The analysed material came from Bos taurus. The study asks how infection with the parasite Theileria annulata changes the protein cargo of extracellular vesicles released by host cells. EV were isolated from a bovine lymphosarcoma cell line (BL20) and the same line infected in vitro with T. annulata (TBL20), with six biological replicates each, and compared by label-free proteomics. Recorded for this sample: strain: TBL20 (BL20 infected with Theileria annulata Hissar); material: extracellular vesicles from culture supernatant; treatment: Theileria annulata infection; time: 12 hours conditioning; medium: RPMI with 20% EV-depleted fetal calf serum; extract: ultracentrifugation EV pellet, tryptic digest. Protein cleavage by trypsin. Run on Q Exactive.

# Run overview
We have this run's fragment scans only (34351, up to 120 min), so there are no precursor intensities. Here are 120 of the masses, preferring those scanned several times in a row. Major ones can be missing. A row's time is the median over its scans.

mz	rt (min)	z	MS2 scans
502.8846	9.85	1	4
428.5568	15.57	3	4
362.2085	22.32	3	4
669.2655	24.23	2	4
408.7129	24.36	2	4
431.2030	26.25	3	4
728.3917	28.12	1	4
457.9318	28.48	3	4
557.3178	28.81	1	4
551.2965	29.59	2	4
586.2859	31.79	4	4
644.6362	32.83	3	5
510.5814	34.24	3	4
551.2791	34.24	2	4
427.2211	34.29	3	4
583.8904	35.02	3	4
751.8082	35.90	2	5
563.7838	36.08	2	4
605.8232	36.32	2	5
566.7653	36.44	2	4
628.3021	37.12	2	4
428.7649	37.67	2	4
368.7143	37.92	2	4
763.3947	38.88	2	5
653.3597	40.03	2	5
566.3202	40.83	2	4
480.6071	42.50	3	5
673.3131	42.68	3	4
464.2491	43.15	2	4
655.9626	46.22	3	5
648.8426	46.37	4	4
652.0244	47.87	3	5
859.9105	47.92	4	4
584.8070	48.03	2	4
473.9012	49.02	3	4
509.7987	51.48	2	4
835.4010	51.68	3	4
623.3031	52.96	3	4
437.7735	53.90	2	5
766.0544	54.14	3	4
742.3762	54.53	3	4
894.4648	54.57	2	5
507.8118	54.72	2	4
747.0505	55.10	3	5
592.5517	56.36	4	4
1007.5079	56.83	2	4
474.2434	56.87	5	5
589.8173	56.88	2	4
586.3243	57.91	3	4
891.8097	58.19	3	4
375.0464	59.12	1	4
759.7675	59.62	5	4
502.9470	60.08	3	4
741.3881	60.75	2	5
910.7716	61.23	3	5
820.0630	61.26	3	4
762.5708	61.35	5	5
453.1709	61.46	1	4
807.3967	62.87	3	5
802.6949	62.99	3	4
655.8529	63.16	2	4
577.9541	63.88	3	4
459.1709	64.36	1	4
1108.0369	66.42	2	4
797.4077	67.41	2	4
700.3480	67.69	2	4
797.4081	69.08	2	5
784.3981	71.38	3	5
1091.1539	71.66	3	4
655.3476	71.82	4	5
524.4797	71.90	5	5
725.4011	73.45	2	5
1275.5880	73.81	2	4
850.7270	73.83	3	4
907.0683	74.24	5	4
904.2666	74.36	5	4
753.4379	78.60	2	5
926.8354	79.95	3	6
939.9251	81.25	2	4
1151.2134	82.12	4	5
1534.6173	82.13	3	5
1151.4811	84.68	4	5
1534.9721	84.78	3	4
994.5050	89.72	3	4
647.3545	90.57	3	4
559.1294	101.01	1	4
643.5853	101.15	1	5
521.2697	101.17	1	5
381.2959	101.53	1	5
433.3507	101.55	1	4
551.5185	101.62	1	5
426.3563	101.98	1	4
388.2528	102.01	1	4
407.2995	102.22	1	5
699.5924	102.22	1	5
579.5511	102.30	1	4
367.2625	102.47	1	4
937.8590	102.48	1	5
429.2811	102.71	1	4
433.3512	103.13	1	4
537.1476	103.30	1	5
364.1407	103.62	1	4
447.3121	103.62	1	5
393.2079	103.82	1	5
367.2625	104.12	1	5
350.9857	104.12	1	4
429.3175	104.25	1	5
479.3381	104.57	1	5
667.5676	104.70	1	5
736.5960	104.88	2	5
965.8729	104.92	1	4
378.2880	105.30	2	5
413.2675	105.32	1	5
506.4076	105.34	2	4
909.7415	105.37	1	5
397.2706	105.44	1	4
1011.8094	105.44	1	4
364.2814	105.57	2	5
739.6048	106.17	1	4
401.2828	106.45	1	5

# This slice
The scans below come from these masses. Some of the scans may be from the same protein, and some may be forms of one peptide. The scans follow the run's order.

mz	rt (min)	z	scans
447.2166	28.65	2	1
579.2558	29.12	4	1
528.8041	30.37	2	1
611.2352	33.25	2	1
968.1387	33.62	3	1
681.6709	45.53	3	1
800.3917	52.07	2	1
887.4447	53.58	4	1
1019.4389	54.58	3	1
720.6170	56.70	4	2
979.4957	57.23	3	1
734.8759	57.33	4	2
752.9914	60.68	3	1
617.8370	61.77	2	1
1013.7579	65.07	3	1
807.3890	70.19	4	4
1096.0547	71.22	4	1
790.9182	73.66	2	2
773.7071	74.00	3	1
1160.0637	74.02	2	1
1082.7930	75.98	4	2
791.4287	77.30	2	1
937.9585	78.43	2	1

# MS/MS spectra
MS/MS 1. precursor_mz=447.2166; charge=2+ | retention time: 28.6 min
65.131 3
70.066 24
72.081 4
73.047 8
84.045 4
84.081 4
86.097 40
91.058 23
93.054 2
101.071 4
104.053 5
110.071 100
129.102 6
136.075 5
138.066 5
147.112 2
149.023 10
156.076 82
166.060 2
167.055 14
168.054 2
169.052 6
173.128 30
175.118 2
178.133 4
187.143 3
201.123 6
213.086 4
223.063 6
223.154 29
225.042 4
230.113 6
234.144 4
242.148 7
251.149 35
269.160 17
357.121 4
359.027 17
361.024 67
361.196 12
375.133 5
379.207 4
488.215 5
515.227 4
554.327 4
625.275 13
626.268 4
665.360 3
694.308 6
First choice: HLQMDIH - probable, 85%
From: Inter-alpha-trypsin inhibitor heavy chain H4 (ITIH4, Q3T052)
Ions assigned:
mz,ion
84.045,Imm-Q-NH3
86.097,Imm-L/I
101.071,Imm-Q
104.053,Imm-M
110.071,Imm-H
138.066,y1-H2O+
156.076,y1+
223.154,a2+
242.148,internal-LQ
251.149,b2+
269.160,y2+
361.196,b3-H2O+
375.133,internal-QMD
379.207,b3+
488.215,internal-LQMD
515.227,y4+
625.275,b5+

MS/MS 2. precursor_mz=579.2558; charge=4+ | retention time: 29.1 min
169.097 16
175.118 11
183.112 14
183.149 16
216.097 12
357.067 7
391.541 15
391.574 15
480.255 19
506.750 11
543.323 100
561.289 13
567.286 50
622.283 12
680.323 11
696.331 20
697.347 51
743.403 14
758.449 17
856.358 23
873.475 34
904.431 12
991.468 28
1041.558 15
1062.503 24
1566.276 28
First choice: PINQDHHIGAC(cam)SQC(cam)ESGTFR - probable, 90%
From: TNFR-Cys domain-containing protein (LOC510798, F6R5A9)
Ions assigned:
mz,ion
175.118,y1+
183.149,a2+
480.255,y4+
506.750,b9++
567.286,y5+
622.283,b11++
696.331,y6+
856.358,y7+

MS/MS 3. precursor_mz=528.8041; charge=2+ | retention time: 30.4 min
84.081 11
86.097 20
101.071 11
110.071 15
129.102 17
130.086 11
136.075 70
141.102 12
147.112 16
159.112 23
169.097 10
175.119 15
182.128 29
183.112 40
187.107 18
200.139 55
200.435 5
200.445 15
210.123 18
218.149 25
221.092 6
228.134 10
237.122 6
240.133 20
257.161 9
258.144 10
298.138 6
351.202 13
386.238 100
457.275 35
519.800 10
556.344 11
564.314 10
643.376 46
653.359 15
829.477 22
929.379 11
First choice: QVSVSVAPAAK - confident, 99%
From: Inter-alpha-trypsin inhibitor heavy chain H4 (ITIH4, Q3T052)
Ions assigned:
mz,ion
84.081,Imm-K-NH3
101.071,a1+
129.102,y1-H2O+
130.086,y1-NH3+
141.102,internal-AP-CO
147.112,y1+
159.112,internal-VS-CO
169.097,internal-AP
187.107,internal-VS
200.139,a2+
210.123,b2-H2O+
218.149,y2+
228.134,b2+
240.133,internal-APA
258.144,internal-SVA
298.138,b3-NH3+
386.238,y4+
457.275,y5+
519.800,parent-H2O++
556.344,y6+
643.376,y7+
653.359,b7-H2O+
829.477,y9+

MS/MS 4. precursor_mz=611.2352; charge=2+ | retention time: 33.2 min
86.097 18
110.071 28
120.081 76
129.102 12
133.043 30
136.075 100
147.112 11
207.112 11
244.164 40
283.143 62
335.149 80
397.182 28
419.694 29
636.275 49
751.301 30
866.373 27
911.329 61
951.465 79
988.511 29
First choice: FYC(cam)DSVDC(cam)R - confident, 99%
From: TNFR-Cys domain-containing protein (LOC510798, F6R5A9)
Ions assigned:
mz,ion
120.081,Imm-F
133.043,Imm-C(cam)
136.075,Imm-Y
283.143,a2+
335.149,y2+
636.275,y5+
751.301,y6+
911.329,y7+

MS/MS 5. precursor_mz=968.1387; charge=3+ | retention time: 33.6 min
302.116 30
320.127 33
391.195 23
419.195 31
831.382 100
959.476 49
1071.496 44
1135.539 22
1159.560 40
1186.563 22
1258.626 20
First choice: TSMVITKPEGQEQSQVAEKPVEDESR - probable, 90%
From: Inter-alpha-trypsin inhibitor heavy chain H4 (ITIH4, Q3T052)
Ions assigned:
mz,ion
302.116,b3-H2O+
320.127,b3+
391.195,y3+
419.195,b4+
831.382,y7+
959.476,y8+
1071.496,y19++
1135.539,y20++
1159.560,y10+
1258.626,y11+

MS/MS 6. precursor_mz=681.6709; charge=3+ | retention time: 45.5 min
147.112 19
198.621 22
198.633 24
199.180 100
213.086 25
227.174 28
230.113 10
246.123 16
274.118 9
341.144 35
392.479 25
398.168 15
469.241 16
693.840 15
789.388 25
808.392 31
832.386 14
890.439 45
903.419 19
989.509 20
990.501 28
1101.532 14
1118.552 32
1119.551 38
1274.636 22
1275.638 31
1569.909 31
First choice: LLSDPDQGVEVTGHFETAK - probable, 90%
From: Inter-alpha-trypsin inhibitor heavy chain H4 (ITIH4, Q3T052)
Ions assigned:
mz,ion
147.112,y1+
199.180,a2+
213.086,internal-DP
227.174,b2+
341.144,internal-PDQ
398.168,internal-PDQG
789.388,y7+
808.392,b8-H2O+
890.439,y8+
989.509,y9+
1101.532,y10-NH3+
1118.552,y10+
1119.551,y10+ isotope
1274.636,y12+
1275.638,y12+ isotope

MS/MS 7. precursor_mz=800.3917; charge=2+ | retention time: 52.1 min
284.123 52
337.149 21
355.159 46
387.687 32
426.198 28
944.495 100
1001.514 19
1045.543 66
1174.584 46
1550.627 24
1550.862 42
First choice: (ac)-SGPAAETPSAIQIC(cam)R - probable, 90%
From: palmitoyl-CoA hydrolase (ACOT7, A0AAA9SWP3)
Ions assigned:
mz,ion
284.123,b3+
337.149,b4-H2O+
355.159,b4+
426.198,b5+
944.495,y8+
1045.543,y9+
1174.584,y10+

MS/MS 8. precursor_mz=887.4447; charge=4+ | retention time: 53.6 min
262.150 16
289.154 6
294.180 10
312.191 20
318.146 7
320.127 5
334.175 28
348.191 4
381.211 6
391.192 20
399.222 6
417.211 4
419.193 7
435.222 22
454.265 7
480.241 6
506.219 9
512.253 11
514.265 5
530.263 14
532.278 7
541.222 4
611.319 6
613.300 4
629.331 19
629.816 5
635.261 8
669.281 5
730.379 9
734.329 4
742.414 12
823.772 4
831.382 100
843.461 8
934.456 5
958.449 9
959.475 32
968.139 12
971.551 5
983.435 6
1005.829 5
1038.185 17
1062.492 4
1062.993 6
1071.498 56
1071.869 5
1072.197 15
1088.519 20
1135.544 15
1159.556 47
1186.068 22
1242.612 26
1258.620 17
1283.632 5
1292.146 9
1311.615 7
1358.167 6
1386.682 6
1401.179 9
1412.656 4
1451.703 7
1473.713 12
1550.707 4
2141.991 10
Against scan 5, this peptide measures about 644.36 Da heavier. The peaks in common include that scan's y3+, y7+, y8+, y10+, y11+, y19++ and y20++.
First choice: SFVTPLTSMVITKPEGQEQSQVAEKPVEDESR - confident, 99%
From: Inter-alpha-trypsin inhibitor heavy chain H4 (ITIH4, Q3T052)
Ions assigned:
mz,ion
262.150,y2+
294.180,internal-TPL-H2O
312.191,internal-TPL
318.146,internal-SMV
320.127,internal-TSM
334.175,b3+
348.191,internal-FVT
391.192,y3+
399.222,internal-PLTS
417.211,b4-H2O+
419.193,internal-TSMV
435.222,b4+
454.265,internal-EKPV
480.241,y8++
506.219,y4+
514.265,b5-H2O+
530.263,internal-PLTSM
532.278,b5+
541.222,internal-PEGQE
629.331,internal-PLTSMV
629.816,y11++
635.261,y5+
669.281,internal-PEGQEQ
734.329,y6+
831.382,y7+
934.456,y25+++
958.449,y17++
959.475,y8+
968.139,y26+++
1005.829,y27+++
1038.185,y28+++
1062.492,y19-H2O++
1062.993,y19-NH3++
1071.498,y19++
1071.869,y29+++
1072.197,y29+++ isotope
1088.519,y9+
1135.544,y20++
1159.556,y10+
1186.068,y21++
1242.612,y22++
1258.620,y11+
1283.632,y23-NH3++
1292.146,y23++
1386.682,y12+
1401.179,y25++
1451.703,y26++
1473.713,y13+
2141.991,y19+

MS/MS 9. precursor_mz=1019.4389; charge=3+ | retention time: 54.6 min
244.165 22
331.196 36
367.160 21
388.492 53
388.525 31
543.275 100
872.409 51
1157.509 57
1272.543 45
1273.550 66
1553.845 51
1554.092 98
First choice: QPGTSENENWDLNDALDGGGNGGGASPDSPK - possible, 60%
From: CD99 molecule (CD99, A0A3Q1NN33), if the peptide is right
Ions assigned:
mz,ion
244.165,y2+
331.196,y3+
367.160,b4-NH3+
543.275,y5+
872.409,y10+
1157.509,y14+
1272.543,y15+
1273.550,y15+ isotope

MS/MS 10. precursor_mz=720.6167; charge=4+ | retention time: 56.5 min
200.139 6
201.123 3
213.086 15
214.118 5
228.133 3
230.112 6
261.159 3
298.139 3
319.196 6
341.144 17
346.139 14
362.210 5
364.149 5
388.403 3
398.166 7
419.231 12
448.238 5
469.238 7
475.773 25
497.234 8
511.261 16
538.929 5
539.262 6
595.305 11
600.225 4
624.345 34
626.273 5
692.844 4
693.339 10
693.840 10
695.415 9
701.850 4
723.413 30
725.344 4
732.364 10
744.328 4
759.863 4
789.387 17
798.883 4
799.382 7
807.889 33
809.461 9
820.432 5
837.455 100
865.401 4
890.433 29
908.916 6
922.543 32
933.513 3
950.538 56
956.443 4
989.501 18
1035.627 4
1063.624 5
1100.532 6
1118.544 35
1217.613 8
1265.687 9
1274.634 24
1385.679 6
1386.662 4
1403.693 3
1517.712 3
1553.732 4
Against scan 6, the neutral mass is about 836.45 Da heavier. Shared peaks include scan 6's y7+, y8+, y9+, y10+ and y12+. Shifted by that mass: that scan's b2+ to 1063.624 (b9+ here).
First choice: RPQELVNLLSDPDQGVEVTGHFETAK - confident, 99%
From: Inter-alpha-trypsin inhibitor heavy chain H4 (ITIH4, Q3T052)
Ions assigned:
mz,ion
200.139,y2-H2O+
201.123,y2-NH3+
213.086,internal-DP
214.118,internal-VN
228.133,internal-NL
319.196,y3+
341.144,internal-PDQ
362.210,b6++
398.166,internal-PDQG
419.231,b7++
448.238,y4+
475.773,b8++
497.234,internal-PDQGV
511.261,b4+
538.929,y15+++
539.262,y15+++ isotope
595.305,y5+
624.345,b5+
626.273,internal-PDQGVE
692.844,y13-H2O++
693.339,y13-NH3++
693.840,y13-NH3++ isotope
695.415,a6+
701.850,y13++
723.413,b6+
732.364,y6+
789.387,y7+
798.883,y15-H2O++
799.382,y15-NH3++
807.889,y15++
809.461,a7+
820.432,b7-NH3+
837.455,b7+
865.401,y16++
890.433,y8+
908.916,y17++
922.543,a8+
933.513,b8-NH3+
950.538,b8+
989.501,y9+
1035.627,a9+
1063.624,b9+
1100.532,y10-H2O+
1118.544,y10+
1217.613,y11+
1265.687,b11+
1274.634,y12+
1517.712,y14+

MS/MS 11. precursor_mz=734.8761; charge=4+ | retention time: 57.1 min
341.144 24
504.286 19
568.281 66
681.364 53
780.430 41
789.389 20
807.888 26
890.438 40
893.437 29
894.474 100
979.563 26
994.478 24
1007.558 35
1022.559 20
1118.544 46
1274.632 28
First choice: (cam)-RPQELVNLLSDPDQGVEVTGHFETAK - unlikely, 35%
From: Inter-alpha-trypsin inhibitor heavy chain H4 (ITIH4, Q3T052), if the peptide is right
Ions assigned:
mz,ion
341.144,internal-PDQ
504.286,b8++
568.281,b4+
681.364,b5+
780.430,b6+
789.389,y7+
807.888,y15++
890.438,y8+
894.474,b7+
979.563,a8+
1007.558,b8+
1118.544,y10+
1274.632,y12+

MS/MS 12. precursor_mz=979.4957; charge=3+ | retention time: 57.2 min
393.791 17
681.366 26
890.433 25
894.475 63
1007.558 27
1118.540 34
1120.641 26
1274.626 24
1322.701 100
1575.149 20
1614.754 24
First choice: (cam)-RPQELVNLLSDPDQGVEVTGHFETAK - unlikely, 35%
From: Inter-alpha-trypsin inhibitor heavy chain H4 (ITIH4, Q3T052), if the peptide is right
Ions assigned:
mz,ion
681.366,b5+
890.433,y8+
894.475,b7+
1007.558,b8+
1118.540,y10+
1120.641,b9+
1274.626,y12+
1322.701,b11+
1614.754,y15+

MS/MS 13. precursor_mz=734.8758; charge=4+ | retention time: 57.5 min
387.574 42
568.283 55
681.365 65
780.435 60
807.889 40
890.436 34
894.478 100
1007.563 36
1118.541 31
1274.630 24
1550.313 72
First choice: (cam)-RPQELVNLLSDPDQGVEVTGHFETAK - unlikely, 35%
From: Inter-alpha-trypsin inhibitor heavy chain H4 (ITIH4, Q3T052), if the peptide is right
Ions assigned:
mz,ion
568.283,b4+
681.365,b5+
780.435,b6+
807.889,y15++
890.436,y8+
894.478,b7+
1007.563,b8+
1118.541,y10+
1274.630,y12+

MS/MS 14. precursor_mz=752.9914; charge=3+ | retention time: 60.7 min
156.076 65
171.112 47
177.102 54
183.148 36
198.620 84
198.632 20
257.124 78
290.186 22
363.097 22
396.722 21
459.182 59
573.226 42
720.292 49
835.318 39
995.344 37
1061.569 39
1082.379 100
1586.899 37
First choice: GILGYTEDQVVSC(cam)DFNSDTH - probable, 90%
From: Glyceraldehyde-3-phosphate dehydrogenase (GAPDH, P10096)
Ions assigned:
mz,ion
156.076,y1+
171.112,b2+
257.124,y2+
363.097,internal-SC(cam)D
459.182,y4+
573.226,y5+
720.292,y6+
835.318,y7+
995.344,y8+
1082.379,y9+

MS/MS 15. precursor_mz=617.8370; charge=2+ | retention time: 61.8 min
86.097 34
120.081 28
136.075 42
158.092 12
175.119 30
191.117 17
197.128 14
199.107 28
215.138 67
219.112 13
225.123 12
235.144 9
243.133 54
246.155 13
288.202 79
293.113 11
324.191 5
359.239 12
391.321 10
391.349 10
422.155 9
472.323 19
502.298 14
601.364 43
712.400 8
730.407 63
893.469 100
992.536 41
First choice: ELVYEELLAR - confident, 99%
From: Inter-alpha-trypsin inhibitor heavy chain H4 (ITIH4, Q3T052)
Ions assigned:
mz,ion
86.097,Imm-L/I
136.075,Imm-Y
158.092,y1-NH3+
175.119,y1+
215.138,a2+
225.123,b2-H2O+
243.133,b2+
246.155,y2+
293.113,internal-YE
324.191,b3-H2O+
359.239,y3+
422.155,internal-YEE
472.323,y4+
601.364,y5+
712.400,y6-H2O+
730.407,y6+
893.469,y7+
992.536,y8+

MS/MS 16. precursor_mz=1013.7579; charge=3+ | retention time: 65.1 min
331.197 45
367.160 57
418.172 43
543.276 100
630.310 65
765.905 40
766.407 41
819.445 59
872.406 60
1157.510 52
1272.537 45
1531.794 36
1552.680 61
First choice: (pyro)-QPGTSENENWDLNDALDGGGNGGGASPDSPK - possible, 60%
From: CD99 molecule (CD99, A0A3Q1NN33), if the peptide is right
Ions assigned:
mz,ion
331.197,y3+
367.160,b4+
543.276,y5+
630.310,y6+
872.406,y10+
1157.510,y14+
1272.537,y15+

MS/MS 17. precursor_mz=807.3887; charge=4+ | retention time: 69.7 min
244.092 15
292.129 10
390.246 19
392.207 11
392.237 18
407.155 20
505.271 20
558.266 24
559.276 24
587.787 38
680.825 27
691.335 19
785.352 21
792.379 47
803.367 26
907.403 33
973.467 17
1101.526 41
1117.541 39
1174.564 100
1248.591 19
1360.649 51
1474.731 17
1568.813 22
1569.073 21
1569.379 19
First choice: FSSHVSGTLGQFYQDVLWGPLDTADDSKR - probable, 90%
From: Inter-alpha-trypsin inhibitor heavy chain H4 (ITIH4, Q3T052)
Ions assigned:
mz,ion
244.092,internal-QD
292.129,internal-YQ
390.246,y3+
407.155,internal-YQD
505.271,y4+
558.266,b5+
559.276,y10++
587.787,y11++
680.825,y12++
691.335,y6+
785.352,b8-H2O+
792.379,y7+
803.367,b8+
907.403,y8+
973.467,b10+
1101.526,b11+
1117.541,y10+
1174.564,y11+
1248.591,b12+
1360.649,y12+

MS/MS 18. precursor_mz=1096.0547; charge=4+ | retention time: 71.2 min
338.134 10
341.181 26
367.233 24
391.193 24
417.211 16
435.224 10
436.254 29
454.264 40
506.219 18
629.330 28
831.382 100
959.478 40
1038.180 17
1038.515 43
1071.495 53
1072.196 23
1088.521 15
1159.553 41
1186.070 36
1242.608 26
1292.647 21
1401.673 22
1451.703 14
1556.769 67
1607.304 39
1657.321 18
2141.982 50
Relative to scan 8, this peptide measures about 834.44 Da heavier. The peaks in common include that scan's y9+, y10+, y19+, y19++, y21++, y22++, y26++ and y28+++.
First choice: ALSLSLSYSFVTPLTSMVITKPEGQEQSQVAEKPVEDESR - probable, 90%
From: Inter-alpha-trypsin inhibitor heavy chain H4 (ITIH4, Q3T052)
Ions assigned:
mz,ion
338.134,internal-SYS
367.233,b4-H2O+
391.193,y3+
435.224,internal-SFVT
454.264,b5-H2O+
506.219,y4+
629.330,internal-PLTSMV
831.382,y7+
959.478,y8+
1038.180,y28+++
1038.515,y28+++ isotope
1071.495,y19++
1088.521,y9+
1159.553,y10+
1186.070,y21++
1242.608,y22++
1451.703,y26++
1556.769,y28++
1607.304,y29++
2141.982,y19+

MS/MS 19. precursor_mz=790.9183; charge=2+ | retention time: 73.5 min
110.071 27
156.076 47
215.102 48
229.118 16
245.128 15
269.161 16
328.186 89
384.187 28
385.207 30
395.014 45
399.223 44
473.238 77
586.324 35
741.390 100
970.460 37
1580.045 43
First choice: VDIVAINDPFIDLH - confident, 98%
From: Glyceraldehyde-3-phosphate dehydrogenase (GAPDH, P10096)
Ions assigned:
mz,ion
110.071,Imm-H
156.076,y1+
215.102,b2+
229.118,internal-DI
245.128,internal-PF
269.161,y2+
328.186,b3+
384.187,y3+
399.223,internal-DIVA
473.238,internal-DPFI
586.324,internal-PFIDL
741.390,y6+
970.460,y8+

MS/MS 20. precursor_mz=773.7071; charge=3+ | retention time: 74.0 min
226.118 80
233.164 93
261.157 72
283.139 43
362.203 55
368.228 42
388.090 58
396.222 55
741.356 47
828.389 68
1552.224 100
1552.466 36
First choice: IFEPQGISFLETESTFMTNK - possible, 60%
From: Inter-alpha-trypsin inhibitor heavy chain H4 (ITIH4, Q3T052), if the peptide is right
Ions assigned:
mz,ion
226.118,internal-PQ
233.164,a2+
261.157,b2+
283.139,internal-PQG
362.203,y3+
396.222,internal-PQGI
741.356,y6+
828.389,y7+

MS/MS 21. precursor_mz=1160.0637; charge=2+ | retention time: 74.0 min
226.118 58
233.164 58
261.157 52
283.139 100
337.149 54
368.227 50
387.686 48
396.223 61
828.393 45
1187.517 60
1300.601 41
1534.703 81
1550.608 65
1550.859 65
First choice: IFEPQGISFLETESTFMTNK - probable, 90%
From: Inter-alpha-trypsin inhibitor heavy chain H4 (ITIH4, Q3T052)
Ions assigned:
mz,ion
226.118,internal-PQ
233.164,a2+
261.157,b2+
283.139,internal-PQG
396.223,internal-PQGI
828.393,y7+
1187.517,y10+
1300.601,y11+
1534.703,y13+

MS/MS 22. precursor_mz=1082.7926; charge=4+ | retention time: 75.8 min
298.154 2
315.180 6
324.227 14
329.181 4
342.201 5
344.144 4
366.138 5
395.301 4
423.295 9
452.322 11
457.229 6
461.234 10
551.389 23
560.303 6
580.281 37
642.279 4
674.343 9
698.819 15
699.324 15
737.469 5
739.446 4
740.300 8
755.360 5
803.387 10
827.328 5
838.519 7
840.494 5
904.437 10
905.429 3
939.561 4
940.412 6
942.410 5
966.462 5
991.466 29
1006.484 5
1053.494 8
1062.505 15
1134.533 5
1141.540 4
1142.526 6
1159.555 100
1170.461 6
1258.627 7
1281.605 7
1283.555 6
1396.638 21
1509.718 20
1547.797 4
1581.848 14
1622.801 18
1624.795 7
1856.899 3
First choice: ILDDLSPHDQFDLISFSSEATTWKPLLVPASTENVNEAK - confident, 99%
From: Inter-alpha-trypsin inhibitor heavy chain H4 (ITIH4, Q3T052)
Ions assigned:
mz,ion
315.180,internal-WK
324.227,internal-PLL
329.181,y3-H2O+
342.201,b3+
344.144,internal-LDD
423.295,internal-PLLV
452.322,internal-KPLL
457.229,b4+
461.234,y4+
560.303,y5+
580.281,y11++
674.343,y6+
698.819,b12++
699.324,b12++ isotope
740.300,internal-PHDQFD
755.360,b13++
803.387,y7+
904.437,y8+
991.466,y9+
1006.484,b9+
1062.505,y10+
1134.533,b10+
1141.540,y11-H2O+
1142.526,y11-NH3+
1159.555,y11+
1258.627,y12+
1281.605,b11+
1396.638,b12+
1509.718,b13+
1581.848,y15+
1622.801,b14+
1856.899,b16+

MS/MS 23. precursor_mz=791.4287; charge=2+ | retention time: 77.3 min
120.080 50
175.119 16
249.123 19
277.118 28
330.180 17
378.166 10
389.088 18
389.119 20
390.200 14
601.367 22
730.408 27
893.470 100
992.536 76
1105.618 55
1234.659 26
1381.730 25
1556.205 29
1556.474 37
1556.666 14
Against scan 15, the neutral mass is about 347.18 Da heavier. Shared peaks include that scan's y1+, y5+, y6+, y7+ and y8+.
First choice: VTFELVYEELLAR - confident, 99%
From: Inter-alpha-trypsin inhibitor heavy chain H4 (ITIH4, Q3T052)
Ions assigned:
mz,ion
120.080,Imm-F
175.119,y1+
249.123,internal-TF
277.118,internal-FE
330.180,b3-H2O+
378.166,internal-TFE
390.200,internal-FEL
601.367,y5+
730.408,y6+
893.470,y7+
992.536,y8+
1105.618,y9+
1234.659,y10+
1381.730,y11+

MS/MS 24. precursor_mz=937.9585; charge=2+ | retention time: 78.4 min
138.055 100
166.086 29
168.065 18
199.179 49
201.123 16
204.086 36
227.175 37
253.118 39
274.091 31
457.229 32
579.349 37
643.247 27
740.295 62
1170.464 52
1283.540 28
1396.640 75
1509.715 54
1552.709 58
Compared with scan 22, this peptide measures about 2453.24 Da lighter. Shared peaks include that scan's b4+, b12+ and b13+.
First choice: ILDDLSPHDQFDLISF - probable, 90%
From: Inter-alpha-trypsin inhibitor heavy chain H4 (ITIH4, Q3T052)
Ions assigned:
mz,ion
166.086,y1+
199.179,a2+
201.123,internal-LS
227.175,b2+
253.118,y2+
457.229,b4+
740.295,internal-PHDQFD
1396.640,b12+
1509.715,b13+

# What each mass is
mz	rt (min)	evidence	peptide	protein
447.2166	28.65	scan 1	HLQMDIH	ITIH4
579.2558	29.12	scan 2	PINQDHHIGAC(cam)SQC(cam)ESGTFR	TNFR-Cys domain-containing protein (F6R5A9)
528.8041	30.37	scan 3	QVSVSVAPAAK	ITIH4
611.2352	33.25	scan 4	FYC(cam)DSVDC(cam)R	TNFR-Cys domain-containing protein (F6R5A9)
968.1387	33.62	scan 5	TSMVITKPEGQEQSQVAEKPVEDESR	ITIH4
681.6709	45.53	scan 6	LLSDPDQGVEVTGHFETAK	ITIH4
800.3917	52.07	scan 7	(ac)-SGPAAETPSAIQIC(cam)R	ACOT7
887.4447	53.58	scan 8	SFVTPLTSMVITKPEGQEQSQVAEKPVEDESR	ITIH4
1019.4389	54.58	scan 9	QPGTSENENWDLNDALDGGGNGGGASPDSPK (uncertain)	CD99, if the peptide is right
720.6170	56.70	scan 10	RPQELVNLLSDPDQGVEVTGHFETAK	ITIH4
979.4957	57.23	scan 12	(cam)-RPQELVNLLSDPDQGVEVTGHFETAK (only a guess)	ITIH4, if the peptide is right
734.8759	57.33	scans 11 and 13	(cam)-RPQELVNLLSDPDQGVEVTGHFETAK (only a guess)	ITIH4, if the peptide is right
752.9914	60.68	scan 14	GILGYTEDQVVSC(cam)DFNSDTH	GAPDH
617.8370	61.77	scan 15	ELVYEELLAR	ITIH4
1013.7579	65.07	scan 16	(pyro)-QPGTSENENWDLNDALDGGGNGGGASPDSPK (uncertain)	CD99, if the peptide is right
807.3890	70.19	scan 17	FSSHVSGTLGQFYQDVLWGPLDTADDSKR	ITIH4
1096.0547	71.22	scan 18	ALSLSLSYSFVTPLTSMVITKPEGQEQSQVAEKPVEDESR	ITIH4
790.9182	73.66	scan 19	VDIVAINDPFIDLH	GAPDH
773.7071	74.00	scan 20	IFEPQGISFLETESTFMTNK (uncertain)	ITIH4, if the peptide is right
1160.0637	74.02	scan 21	IFEPQGISFLETESTFMTNK	ITIH4
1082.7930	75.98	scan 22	ILDDLSPHDQFDLISFSSEATTWKPLLVPASTENVNEAK	ITIH4
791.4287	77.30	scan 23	VTFELVYEELLAR	ITIH4
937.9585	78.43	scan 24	ILDDLSPHDQFDLISF	ITIH4

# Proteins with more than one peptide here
- Scans 1, 3, 5, 6, 8, 10, 15, 17, 18, 21, 22, 23 and 24: 13 peptides of Inter-alpha-trypsin inhibitor heavy chain H4 (ITIH4, Q3T052). These scans cover residues 130-153, 172-198, 301-339, 576-615, 738-763 and 853-881 of its 916 residues. Scans 11, 12, 13 and 20 may belong here too.
- Scans 2 and 4: 2 peptides of TNFR-Cys domain-containing protein (LOC510798, F6R5A9). These scans cover residues 119-138 and 178-186 of its 350 residues.
- Scans 14 and 19: 2 peptides of Glyceraldehyde-3-phosphate dehydrogenase (GAPDH, P10096). These scans cover residues 26-39 and 270-289 of its 333 residues.